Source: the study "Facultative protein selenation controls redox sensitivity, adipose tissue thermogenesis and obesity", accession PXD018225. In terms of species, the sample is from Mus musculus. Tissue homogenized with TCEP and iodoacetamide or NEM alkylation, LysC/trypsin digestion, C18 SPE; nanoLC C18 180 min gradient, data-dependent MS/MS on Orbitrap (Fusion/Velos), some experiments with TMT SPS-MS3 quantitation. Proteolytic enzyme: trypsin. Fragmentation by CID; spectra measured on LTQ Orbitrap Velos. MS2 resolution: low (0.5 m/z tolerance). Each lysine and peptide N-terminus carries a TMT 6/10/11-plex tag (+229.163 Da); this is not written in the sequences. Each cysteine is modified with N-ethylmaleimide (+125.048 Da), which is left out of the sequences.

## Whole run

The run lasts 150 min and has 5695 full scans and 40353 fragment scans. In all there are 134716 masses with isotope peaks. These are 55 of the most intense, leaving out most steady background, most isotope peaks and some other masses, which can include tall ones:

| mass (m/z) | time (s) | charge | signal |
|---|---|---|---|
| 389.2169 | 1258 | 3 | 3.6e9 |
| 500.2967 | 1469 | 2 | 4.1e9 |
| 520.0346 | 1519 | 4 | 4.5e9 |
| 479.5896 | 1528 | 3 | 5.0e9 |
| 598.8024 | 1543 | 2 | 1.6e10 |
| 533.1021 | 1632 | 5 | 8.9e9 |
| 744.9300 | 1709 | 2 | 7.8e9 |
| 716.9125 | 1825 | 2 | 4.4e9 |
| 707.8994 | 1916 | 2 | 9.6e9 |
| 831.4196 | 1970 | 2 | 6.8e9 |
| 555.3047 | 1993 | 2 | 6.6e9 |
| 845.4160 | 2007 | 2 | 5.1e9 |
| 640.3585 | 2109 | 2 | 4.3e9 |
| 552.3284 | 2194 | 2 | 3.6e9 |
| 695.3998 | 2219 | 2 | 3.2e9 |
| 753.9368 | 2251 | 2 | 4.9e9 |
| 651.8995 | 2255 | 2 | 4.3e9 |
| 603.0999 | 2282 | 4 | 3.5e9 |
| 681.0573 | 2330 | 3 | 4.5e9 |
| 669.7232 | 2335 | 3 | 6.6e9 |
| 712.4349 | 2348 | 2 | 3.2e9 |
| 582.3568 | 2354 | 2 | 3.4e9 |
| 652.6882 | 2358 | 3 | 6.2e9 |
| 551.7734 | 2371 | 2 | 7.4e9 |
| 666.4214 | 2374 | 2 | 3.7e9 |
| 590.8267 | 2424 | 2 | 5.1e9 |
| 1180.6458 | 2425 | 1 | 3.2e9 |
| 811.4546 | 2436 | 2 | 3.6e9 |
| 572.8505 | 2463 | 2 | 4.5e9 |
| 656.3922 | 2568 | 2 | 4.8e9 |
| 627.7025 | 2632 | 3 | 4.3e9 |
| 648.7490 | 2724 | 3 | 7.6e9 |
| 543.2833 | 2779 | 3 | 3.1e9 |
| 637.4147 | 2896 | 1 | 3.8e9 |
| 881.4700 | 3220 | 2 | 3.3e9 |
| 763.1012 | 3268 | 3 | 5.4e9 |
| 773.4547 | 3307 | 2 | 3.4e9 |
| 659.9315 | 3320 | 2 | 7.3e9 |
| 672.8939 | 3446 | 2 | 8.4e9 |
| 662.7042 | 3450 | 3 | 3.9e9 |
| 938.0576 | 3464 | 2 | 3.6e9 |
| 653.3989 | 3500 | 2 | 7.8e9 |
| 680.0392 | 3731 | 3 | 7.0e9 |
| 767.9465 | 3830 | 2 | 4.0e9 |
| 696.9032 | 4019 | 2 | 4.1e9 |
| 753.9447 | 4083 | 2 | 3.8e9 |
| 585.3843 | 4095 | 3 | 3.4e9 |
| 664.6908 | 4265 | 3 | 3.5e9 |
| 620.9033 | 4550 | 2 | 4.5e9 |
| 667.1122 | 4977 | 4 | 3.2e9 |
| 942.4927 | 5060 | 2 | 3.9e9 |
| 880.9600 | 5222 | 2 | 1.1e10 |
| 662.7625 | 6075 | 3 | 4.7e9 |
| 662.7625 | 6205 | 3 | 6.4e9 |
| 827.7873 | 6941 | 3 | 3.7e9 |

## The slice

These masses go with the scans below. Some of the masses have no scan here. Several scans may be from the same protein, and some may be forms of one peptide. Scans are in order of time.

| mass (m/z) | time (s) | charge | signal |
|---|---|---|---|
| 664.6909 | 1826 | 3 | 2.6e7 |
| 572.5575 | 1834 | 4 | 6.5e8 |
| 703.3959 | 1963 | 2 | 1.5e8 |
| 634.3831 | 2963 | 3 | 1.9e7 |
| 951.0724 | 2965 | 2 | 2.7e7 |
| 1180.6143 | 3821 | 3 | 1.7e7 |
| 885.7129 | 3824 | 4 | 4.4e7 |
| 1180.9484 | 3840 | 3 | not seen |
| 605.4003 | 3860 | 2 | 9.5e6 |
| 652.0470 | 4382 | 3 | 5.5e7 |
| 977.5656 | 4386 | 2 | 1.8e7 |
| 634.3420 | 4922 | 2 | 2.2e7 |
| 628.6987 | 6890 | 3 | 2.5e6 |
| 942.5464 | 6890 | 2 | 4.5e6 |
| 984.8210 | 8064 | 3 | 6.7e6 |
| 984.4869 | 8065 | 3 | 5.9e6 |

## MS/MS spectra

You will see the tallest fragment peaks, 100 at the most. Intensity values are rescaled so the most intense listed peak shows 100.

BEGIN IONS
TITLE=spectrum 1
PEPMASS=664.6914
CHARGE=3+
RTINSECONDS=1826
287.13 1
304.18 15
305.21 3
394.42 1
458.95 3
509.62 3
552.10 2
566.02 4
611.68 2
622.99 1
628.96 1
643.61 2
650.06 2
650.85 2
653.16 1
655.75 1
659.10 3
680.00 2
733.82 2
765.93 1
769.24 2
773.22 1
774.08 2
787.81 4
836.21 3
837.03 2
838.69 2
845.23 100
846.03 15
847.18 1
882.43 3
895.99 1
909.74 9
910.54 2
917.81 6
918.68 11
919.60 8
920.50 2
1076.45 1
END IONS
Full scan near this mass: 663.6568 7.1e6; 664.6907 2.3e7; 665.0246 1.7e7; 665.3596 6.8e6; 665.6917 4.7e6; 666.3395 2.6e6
Proposed sequence: SIKETICSQDER (confident, 99%)
From: Coronin-1C (Coro1c, Q9WUM4)
Peak annotations: y2 304.18, b4(2+) 458.95, b5(2+) 509.62, b6(2+) 566.02, b10(2+) 845.23, b11(2+) 909.74

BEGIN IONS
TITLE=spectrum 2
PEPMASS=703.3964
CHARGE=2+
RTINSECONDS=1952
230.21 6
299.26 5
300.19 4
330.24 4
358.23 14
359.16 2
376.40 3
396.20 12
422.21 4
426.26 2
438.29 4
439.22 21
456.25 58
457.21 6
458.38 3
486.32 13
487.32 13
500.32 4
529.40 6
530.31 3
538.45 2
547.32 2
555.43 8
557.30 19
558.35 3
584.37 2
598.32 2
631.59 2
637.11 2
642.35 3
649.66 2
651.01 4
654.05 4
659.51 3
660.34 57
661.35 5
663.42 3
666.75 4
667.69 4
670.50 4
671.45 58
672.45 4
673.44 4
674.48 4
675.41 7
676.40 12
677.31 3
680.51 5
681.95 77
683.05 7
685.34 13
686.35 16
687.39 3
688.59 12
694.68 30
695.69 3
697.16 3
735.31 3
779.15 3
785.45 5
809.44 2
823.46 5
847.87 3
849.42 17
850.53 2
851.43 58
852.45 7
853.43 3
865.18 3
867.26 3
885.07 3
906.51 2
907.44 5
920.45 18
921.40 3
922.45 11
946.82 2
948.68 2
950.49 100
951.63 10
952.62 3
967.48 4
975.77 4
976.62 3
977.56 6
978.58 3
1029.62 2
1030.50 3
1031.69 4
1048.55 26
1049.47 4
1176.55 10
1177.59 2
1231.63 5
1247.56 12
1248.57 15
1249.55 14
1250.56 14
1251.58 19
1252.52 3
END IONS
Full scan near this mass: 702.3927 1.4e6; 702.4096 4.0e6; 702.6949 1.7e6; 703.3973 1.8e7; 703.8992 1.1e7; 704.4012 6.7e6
Proposed sequence: QQAFFVPPSR (confident, 99%)
From: NAD-capped RNA hydrolase NUDT12 (Nudt12, Q9DCN1)
Peak annotations: a1 330.24, b1 358.23, y3 359.16, y4-H2O 438.29, y4-NH3 439.22, y4 456.25, y4+i 457.21, b2 486.32, a3 529.40, b3 557.30, b3+i 558.35, a4 676.40, y6-NH3 685.34, b4-H2O 686.35, parent-H2O(2+) 694.68, a5 823.46, y7 849.42, y7+i 850.53, b5 851.43, b5+i 852.45, y8 920.45, y8+i 921.40, b6 950.49, b6+i 951.63, b7-H2O 1029.62, y9 1048.55, y9+i 1049.47, b9 1231.63

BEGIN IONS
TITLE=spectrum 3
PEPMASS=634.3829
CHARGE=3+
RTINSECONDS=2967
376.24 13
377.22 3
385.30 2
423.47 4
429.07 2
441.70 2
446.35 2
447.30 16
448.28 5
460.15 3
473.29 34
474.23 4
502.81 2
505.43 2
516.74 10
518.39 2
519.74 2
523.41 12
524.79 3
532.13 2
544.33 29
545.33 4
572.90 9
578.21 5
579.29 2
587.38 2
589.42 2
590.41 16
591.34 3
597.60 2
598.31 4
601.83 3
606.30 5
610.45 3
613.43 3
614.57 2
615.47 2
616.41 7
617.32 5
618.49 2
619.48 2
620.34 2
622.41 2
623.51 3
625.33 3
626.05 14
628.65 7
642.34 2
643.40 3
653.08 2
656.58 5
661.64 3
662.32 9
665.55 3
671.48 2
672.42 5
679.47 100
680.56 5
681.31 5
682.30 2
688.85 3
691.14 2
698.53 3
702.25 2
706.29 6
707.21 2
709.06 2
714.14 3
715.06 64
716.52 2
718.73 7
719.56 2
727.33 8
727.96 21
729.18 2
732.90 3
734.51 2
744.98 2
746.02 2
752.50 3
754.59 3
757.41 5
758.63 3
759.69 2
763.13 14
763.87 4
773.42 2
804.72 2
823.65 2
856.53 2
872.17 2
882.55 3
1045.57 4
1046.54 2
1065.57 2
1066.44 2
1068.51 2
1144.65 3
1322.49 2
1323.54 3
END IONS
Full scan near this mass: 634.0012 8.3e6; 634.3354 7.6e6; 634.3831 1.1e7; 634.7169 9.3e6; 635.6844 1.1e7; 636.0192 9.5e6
Proposed sequence: QSVQPLYVNVAPK (confident, 99%)
From: Vascular cell adhesion protein 1 (Vcam1, P29533)
Peak annotations: y1 376.24, y1+i 377.22, b6(2+) 441.70, y2 473.29, y2+i 474.23, b7(2+) 523.41, y3 or b3 544.33, b8(2+) 572.90, y9(2+) 615.47, y4 643.40, b4 672.42, b10(2+) or y10(2+) 679.47, b11(2+) 715.06, y5 757.41, y6 856.53, b6 882.55, b7 1045.57, b7+i 1046.54, b8 1144.65

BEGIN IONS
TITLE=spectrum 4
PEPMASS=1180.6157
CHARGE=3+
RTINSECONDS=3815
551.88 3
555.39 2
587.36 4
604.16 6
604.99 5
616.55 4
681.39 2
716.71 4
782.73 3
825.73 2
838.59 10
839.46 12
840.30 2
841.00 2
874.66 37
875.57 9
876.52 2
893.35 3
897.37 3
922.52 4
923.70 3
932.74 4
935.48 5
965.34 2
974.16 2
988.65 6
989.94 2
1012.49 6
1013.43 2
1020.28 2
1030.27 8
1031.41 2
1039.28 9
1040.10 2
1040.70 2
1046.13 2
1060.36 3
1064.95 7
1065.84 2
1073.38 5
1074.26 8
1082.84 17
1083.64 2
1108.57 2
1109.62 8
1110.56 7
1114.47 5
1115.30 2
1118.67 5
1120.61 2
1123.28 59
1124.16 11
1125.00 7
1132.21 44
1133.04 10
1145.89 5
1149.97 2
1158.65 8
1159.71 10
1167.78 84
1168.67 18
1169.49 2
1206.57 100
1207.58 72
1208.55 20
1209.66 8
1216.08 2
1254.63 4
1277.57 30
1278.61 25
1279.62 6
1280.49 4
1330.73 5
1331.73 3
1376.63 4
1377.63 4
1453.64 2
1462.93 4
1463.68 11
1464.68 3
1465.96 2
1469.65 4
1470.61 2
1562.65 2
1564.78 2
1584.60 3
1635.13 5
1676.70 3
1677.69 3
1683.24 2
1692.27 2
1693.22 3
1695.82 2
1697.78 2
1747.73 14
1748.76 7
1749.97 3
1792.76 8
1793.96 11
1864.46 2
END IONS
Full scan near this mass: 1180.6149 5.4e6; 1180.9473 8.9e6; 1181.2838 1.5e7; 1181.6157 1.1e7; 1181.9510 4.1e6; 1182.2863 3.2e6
Proposed sequence: QEEKEEVTMNAPMTSVAPPPSVLSQEPR (confident, 99%)
From: Stimulator of interferon genes protein (Sting1, Q3TBT3)
Peak annotations: b11(2+) 874.66, y9 1012.49, y9+i 1013.43, b14(2+) 1039.28, b15(2+) 1082.84, y10 1109.62, y10+i 1110.56, b16(2+) 1132.21, b17-H2O(2+) 1158.65, b17(2+) 1167.78, y11 1206.57, y11+i 1207.58, b18(2+) 1216.08, y12 1277.57, y12+i 1278.61, b7 1330.73, b7+i 1331.73, y13 1376.63, y13+i 1377.63, y14 1463.68, y14+i 1464.68, b9 1562.65, y15 1564.78, b10 1676.70, b10+i 1677.69, b27(2+) 1683.24, y16 1695.82, b11 1747.73, b11+i 1748.76, y17 1792.76

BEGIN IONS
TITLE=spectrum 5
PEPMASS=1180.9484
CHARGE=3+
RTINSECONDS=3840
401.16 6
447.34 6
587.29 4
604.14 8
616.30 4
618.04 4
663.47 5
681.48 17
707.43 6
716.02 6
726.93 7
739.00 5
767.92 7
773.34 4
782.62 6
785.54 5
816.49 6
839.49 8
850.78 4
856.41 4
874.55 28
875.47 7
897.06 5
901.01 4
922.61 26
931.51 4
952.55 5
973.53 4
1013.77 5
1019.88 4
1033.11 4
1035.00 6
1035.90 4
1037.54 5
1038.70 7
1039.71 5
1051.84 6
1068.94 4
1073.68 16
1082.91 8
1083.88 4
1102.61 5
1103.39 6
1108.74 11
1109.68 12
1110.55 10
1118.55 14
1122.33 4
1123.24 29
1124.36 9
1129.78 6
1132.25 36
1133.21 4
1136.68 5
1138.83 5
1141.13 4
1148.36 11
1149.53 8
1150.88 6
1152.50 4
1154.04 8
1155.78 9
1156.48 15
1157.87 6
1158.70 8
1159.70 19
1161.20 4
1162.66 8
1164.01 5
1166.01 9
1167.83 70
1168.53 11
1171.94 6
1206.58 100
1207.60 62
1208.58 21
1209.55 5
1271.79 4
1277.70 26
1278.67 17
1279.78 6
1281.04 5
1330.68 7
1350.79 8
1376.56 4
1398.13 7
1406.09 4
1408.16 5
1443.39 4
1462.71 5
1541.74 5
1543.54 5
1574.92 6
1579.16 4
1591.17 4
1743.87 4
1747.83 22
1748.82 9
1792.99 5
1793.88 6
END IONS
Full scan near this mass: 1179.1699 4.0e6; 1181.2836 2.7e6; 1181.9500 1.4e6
Proposed sequence: QEEKEEVTMNAPMTSVAPPPSVLSQEPR picked at isotope +1 (fairly confident, 95%)
From: Stimulator of interferon genes protein (Sting1, Q3TBT3)
Peak annotations: y3 401.16, b11(2+) 874.55, y17(2+) 897.06, b4 973.53, b15-H2O(2+) 1073.68, b5 1102.61, y10 1109.68, y10+i 1110.55, b16-H2O(2+) 1123.24, b16(2+) 1132.25, b17-H2O(2+) 1158.70, b17(2+) 1167.83, y11 1206.58, y11+i 1207.60, y12 1277.70, y12+i 1278.67, b7 1330.68, b11 1747.83, b11+i 1748.82, y17 1792.99, y17+i 1793.88

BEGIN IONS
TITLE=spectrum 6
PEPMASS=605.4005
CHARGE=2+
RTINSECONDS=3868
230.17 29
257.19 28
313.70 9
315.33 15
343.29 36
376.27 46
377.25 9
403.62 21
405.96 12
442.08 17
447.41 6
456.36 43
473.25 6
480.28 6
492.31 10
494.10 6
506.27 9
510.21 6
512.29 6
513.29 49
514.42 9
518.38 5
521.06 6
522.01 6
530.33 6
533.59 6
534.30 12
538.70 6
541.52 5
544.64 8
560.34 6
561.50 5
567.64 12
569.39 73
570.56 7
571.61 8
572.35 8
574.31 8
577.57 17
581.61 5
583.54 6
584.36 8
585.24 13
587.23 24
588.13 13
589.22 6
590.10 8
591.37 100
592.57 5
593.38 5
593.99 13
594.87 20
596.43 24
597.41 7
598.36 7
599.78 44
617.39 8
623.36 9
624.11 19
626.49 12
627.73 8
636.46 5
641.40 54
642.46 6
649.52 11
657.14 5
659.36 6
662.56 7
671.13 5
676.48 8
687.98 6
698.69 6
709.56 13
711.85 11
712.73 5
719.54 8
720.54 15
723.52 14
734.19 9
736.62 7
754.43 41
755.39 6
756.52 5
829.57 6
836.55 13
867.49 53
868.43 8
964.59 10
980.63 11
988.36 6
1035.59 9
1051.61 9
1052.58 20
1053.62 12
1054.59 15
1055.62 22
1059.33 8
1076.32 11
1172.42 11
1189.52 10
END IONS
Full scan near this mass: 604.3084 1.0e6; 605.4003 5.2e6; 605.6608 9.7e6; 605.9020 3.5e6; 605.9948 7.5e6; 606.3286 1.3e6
Proposed sequence: LILPGLQAR (confident, 99%)
From: Stimulator of interferon genes protein (Sting1, Q3TBT3)
Peak annotations: a1 315.33, b1 343.29, b2 456.36, a3 541.52, b3 569.39, b3+i 570.56, parent-H2O(2+) 596.43, y6 641.40, y6+i 642.46, b5 723.52, y7 754.43, y7+i 755.39, b6 836.55, y8 867.49, y8+i 868.43, b7 964.59, b8 1035.59

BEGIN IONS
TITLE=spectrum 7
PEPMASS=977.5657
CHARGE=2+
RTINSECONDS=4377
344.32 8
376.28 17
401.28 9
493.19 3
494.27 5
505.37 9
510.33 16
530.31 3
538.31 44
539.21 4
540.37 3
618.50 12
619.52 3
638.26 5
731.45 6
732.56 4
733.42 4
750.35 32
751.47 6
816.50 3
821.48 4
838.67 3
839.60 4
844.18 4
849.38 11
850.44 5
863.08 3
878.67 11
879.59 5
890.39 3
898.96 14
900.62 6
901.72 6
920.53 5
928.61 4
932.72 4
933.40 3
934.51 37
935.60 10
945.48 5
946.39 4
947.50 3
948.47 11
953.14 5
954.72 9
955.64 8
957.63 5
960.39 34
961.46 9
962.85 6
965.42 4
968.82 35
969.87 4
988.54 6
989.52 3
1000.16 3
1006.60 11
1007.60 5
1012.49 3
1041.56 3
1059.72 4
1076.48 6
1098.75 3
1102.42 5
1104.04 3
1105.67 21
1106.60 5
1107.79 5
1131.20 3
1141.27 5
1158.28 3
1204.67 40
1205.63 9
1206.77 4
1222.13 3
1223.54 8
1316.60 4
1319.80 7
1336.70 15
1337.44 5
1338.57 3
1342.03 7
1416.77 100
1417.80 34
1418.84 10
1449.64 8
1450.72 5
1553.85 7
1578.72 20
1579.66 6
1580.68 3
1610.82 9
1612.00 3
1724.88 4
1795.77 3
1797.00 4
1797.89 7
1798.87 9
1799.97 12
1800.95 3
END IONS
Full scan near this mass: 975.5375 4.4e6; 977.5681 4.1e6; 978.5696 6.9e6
Proposed sequence: NGHPDVVQFLLEK (confident, 99%)
From: NAD-capped RNA hydrolase NUDT12 (Nudt12, Q9DCN1)
Peak annotations: b1 344.32, y1 376.28, b2 401.28, y2 505.37, a3 510.33, b3 538.31, b3+i 539.21, y3 618.50, y3+i 619.52, y4 731.45, y4+i 732.56, b5-NH3 733.42, b5 750.35, b5+i 751.47, a6 821.48, b6 849.38, b6+i 850.44, y5 878.67, y5+i 879.59, a7 920.53, b7 948.47, parent-H2O(2+) 968.82, y6-H2O 988.54, y6 1006.60, y6+i 1007.60, b8 1076.48, y7 1105.67, y7+i 1106.60, y8 1204.67, b9 1223.54, y9 1319.80, b10 1336.70, y10 1416.77, y10+i 1417.80, y11 1553.85, b12 1578.72, b12+i 1579.66, y12 1610.82, y12+i 1612.00

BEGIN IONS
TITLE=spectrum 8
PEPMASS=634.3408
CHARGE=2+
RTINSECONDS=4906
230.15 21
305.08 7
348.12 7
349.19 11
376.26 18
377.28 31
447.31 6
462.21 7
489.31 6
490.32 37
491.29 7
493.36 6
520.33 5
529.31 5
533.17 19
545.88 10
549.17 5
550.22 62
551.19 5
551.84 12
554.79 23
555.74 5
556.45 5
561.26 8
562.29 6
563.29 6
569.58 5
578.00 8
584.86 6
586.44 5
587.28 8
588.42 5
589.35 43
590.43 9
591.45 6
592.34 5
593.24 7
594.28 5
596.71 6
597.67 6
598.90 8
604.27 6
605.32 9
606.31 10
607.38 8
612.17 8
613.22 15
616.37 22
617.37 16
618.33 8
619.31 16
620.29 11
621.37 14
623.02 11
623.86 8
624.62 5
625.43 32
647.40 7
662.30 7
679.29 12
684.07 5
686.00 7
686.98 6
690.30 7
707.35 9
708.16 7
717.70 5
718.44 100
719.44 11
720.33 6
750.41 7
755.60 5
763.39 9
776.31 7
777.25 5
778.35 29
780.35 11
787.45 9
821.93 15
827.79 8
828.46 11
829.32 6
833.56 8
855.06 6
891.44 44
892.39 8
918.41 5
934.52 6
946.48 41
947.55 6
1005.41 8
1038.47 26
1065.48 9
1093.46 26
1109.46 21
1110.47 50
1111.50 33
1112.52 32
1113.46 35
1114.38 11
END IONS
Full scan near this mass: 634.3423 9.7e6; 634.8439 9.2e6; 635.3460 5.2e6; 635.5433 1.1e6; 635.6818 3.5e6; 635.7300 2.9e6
Proposed sequence: FLVECFR (confident, 99%)
From: Guanine nucleotide-binding protein subunit alpha-13 (Gna13, P27601)
Peak annotations: a1 349.19, b1 377.28, b2 490.32, b2+i 491.29, y3-NH3 533.17, y3 550.22, y3+i 551.19, b3 589.35, b3+i 590.43, parent-H2O(2+) 625.43, y4-NH3 662.30, y4 679.29, b4 718.44, b4+i 719.44, y5 778.35, y6 891.44, y6+i 892.39, b5 946.48, b5+i 947.55, b6 1093.46

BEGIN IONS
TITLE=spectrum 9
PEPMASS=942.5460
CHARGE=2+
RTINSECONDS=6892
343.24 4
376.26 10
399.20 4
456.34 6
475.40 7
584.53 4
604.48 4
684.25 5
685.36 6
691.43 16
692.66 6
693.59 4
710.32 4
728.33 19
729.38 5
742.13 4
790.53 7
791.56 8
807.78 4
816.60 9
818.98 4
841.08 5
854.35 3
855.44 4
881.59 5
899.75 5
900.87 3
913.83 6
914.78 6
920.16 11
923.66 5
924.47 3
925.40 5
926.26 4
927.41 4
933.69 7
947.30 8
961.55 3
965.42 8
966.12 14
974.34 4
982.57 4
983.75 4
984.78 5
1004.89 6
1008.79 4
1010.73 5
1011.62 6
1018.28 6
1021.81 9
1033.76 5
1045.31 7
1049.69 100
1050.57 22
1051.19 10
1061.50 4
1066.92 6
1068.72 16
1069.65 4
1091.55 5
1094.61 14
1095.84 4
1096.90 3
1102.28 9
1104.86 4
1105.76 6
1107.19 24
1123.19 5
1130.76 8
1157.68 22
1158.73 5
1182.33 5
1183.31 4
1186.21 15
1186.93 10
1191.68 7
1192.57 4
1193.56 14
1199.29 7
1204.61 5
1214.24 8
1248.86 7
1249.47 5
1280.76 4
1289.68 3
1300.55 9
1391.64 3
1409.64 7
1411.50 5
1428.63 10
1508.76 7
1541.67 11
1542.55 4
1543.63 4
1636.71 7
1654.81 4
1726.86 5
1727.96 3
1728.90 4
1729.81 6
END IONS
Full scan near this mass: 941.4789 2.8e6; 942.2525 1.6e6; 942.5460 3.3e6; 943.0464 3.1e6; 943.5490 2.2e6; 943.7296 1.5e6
Proposed sequence: LIQTMMFVSEVK (confident, 99%)
From: CCR4-NOT transcription complex subunit 6-like (Cnot6l, Q8VEG6)
Peak annotations: b1 343.24, y1 376.26, b2 456.34, y2 475.40, b3 584.53, y3 604.48, b4 685.36, y4 691.43, y5 790.53, b5 816.60, b6 947.30, y7 1068.72, y7+i 1069.65, b7 1094.61, b8 1193.56, b9 1280.76, y9 1300.55, b10-H2O 1391.64, b10 1409.64, y10 1428.63, b11 1508.76, y11 1541.67, y11+i 1542.55

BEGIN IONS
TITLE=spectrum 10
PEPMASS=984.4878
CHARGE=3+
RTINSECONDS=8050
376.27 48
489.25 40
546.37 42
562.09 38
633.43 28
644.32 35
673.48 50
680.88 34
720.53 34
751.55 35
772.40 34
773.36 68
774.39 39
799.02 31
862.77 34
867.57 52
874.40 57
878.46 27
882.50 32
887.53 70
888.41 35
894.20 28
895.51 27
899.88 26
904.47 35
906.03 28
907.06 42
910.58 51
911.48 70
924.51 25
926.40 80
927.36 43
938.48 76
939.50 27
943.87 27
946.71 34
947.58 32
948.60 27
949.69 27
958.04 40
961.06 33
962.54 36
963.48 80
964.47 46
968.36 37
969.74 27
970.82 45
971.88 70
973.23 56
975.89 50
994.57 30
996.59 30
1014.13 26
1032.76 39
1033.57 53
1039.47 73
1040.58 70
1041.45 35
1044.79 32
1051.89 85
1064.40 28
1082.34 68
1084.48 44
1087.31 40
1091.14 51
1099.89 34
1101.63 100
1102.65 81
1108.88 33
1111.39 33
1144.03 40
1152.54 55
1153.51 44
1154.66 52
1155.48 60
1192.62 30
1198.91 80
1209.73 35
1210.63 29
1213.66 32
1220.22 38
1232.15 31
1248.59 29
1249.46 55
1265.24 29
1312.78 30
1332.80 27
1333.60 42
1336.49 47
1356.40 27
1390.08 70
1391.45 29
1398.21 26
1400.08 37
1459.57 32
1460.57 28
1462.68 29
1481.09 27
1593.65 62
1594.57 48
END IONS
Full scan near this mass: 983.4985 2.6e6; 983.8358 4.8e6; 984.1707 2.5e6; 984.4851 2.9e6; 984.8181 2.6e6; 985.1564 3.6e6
Proposed sequence: EVSQVDTICECLLEHEEQVLR (confident, 99%)
From: Nuclear pore complex protein Nup133 (Nup133, Q8R0G9)
Peak annotations: y10(2+) 633.43, y5 644.32, b5 772.40, y6 773.36, y6+i 774.39, b6 887.53, b6+i 888.41, y7 910.58, y13(2+) 926.40, y8 1039.47, b8 1101.63, b8+i 1102.65, y9 1152.54, y9+i 1153.51, b16(2+) 1154.66, y10-NH3 1248.59, b19(2+) 1332.80

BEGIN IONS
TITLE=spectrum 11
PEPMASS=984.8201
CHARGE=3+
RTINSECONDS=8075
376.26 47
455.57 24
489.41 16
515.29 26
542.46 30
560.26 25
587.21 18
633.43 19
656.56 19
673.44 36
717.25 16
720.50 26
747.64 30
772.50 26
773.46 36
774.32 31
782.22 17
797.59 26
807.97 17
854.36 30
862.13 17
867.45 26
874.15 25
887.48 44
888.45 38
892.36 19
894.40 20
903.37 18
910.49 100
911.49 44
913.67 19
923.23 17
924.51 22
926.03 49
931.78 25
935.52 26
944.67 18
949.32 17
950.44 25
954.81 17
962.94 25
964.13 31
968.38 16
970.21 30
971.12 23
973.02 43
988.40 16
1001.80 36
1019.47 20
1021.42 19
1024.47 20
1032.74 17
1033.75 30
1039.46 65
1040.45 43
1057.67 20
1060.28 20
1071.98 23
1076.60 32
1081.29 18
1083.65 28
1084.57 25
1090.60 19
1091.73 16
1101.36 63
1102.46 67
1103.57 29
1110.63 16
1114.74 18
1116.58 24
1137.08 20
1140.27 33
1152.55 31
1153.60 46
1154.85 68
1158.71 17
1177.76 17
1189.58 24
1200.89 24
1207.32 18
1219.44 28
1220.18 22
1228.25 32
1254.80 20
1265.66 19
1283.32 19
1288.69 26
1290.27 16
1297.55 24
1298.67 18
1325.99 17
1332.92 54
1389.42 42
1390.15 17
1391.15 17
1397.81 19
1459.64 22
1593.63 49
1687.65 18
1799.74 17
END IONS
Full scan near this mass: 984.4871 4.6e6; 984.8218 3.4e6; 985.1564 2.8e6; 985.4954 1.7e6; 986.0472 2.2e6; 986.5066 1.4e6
Proposed sequence: EVSQVDTICECLLEHEEQVLR picked at isotope +1 (confident, 99%)
From: Nuclear pore complex protein Nup133 (Nup133, Q8R0G9)
Peak annotations: y4 515.29, y10(2+) 633.43, b4 673.44, y11(2+) 747.64, b5 772.50, y6 773.46, b6 887.48, y7 910.49, y7+i 911.49, y13(2+) 926.03, b7 988.40, b14(2+) or y8-H2O 1021.42, y8 1039.46, y8+i 1040.45, b8-H2O 1083.65, b8-H2O+i 1084.57, b8 1101.36, y17(2+) 1140.27, y9 1152.55, b16(2+) 1154.85, b17(2+) 1219.44, y10 1265.66, b18(2+) 1283.32, y20(2+) 1297.55, b19(2+) 1332.92, b20(2+) 1389.42, b12 1799.74

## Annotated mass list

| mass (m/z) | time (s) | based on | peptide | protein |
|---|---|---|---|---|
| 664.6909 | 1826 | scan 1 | SIKETICSQDER | Coro1c |
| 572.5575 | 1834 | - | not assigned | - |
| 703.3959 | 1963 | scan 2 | QQAFFVPPSR | Nudt12 |
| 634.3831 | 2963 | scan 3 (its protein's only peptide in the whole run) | QSVQPLYVNVAPK | Vcam1 (rests on one peptide) |
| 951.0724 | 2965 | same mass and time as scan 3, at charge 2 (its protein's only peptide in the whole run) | QSVQPLYVNVAPK | Vcam1 (rests on one peptide) |
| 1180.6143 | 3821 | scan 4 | QEEKEEVTMNAPMTSVAPPPSVLSQEPR | Sting1 |
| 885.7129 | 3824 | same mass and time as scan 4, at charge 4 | QEEKEEVTMNAPMTSVAPPPSVLSQEPR | Sting1 |
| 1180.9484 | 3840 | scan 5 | QEEKEEVTMNAPMTSVAPPPSVLSQEPR picked at isotope +1 | Sting1 |
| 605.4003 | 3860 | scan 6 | LILPGLQAR | Sting1 |
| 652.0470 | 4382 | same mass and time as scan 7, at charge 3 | NGHPDVVQFLLEK | Nudt12 |
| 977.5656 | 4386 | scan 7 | NGHPDVVQFLLEK | Nudt12 |
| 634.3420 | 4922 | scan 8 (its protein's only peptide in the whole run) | FLVECFR | Gna13 (rests on one peptide) |
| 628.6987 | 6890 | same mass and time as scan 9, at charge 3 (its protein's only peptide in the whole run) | LIQTMMFVSEVK | Cnot6l (rests on one peptide) |
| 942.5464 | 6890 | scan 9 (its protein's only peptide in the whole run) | LIQTMMFVSEVK | Cnot6l (rests on one peptide) |
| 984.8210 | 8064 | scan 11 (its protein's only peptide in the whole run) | EVSQVDTICECLLEHEEQVLR picked at isotope +1 | Nup133 (rests on one peptide) |
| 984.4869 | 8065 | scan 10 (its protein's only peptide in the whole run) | EVSQVDTICECLLEHEEQVLR | Nup133 (rests on one peptide) |

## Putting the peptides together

- Scans 2 and 7: 2 peptides of NAD-capped RNA hydrolase NUDT12 (Nudt12, Q9DCN1). These scans cover residues 56-68 and 436-445 of its 462 residues.
- Scans 4, 5 and 6: 2 peptides of Stimulator of interferon genes protein (Sting1, Q3TBT3). These scans cover residues 169-177 and 334-361 of its 378 residues.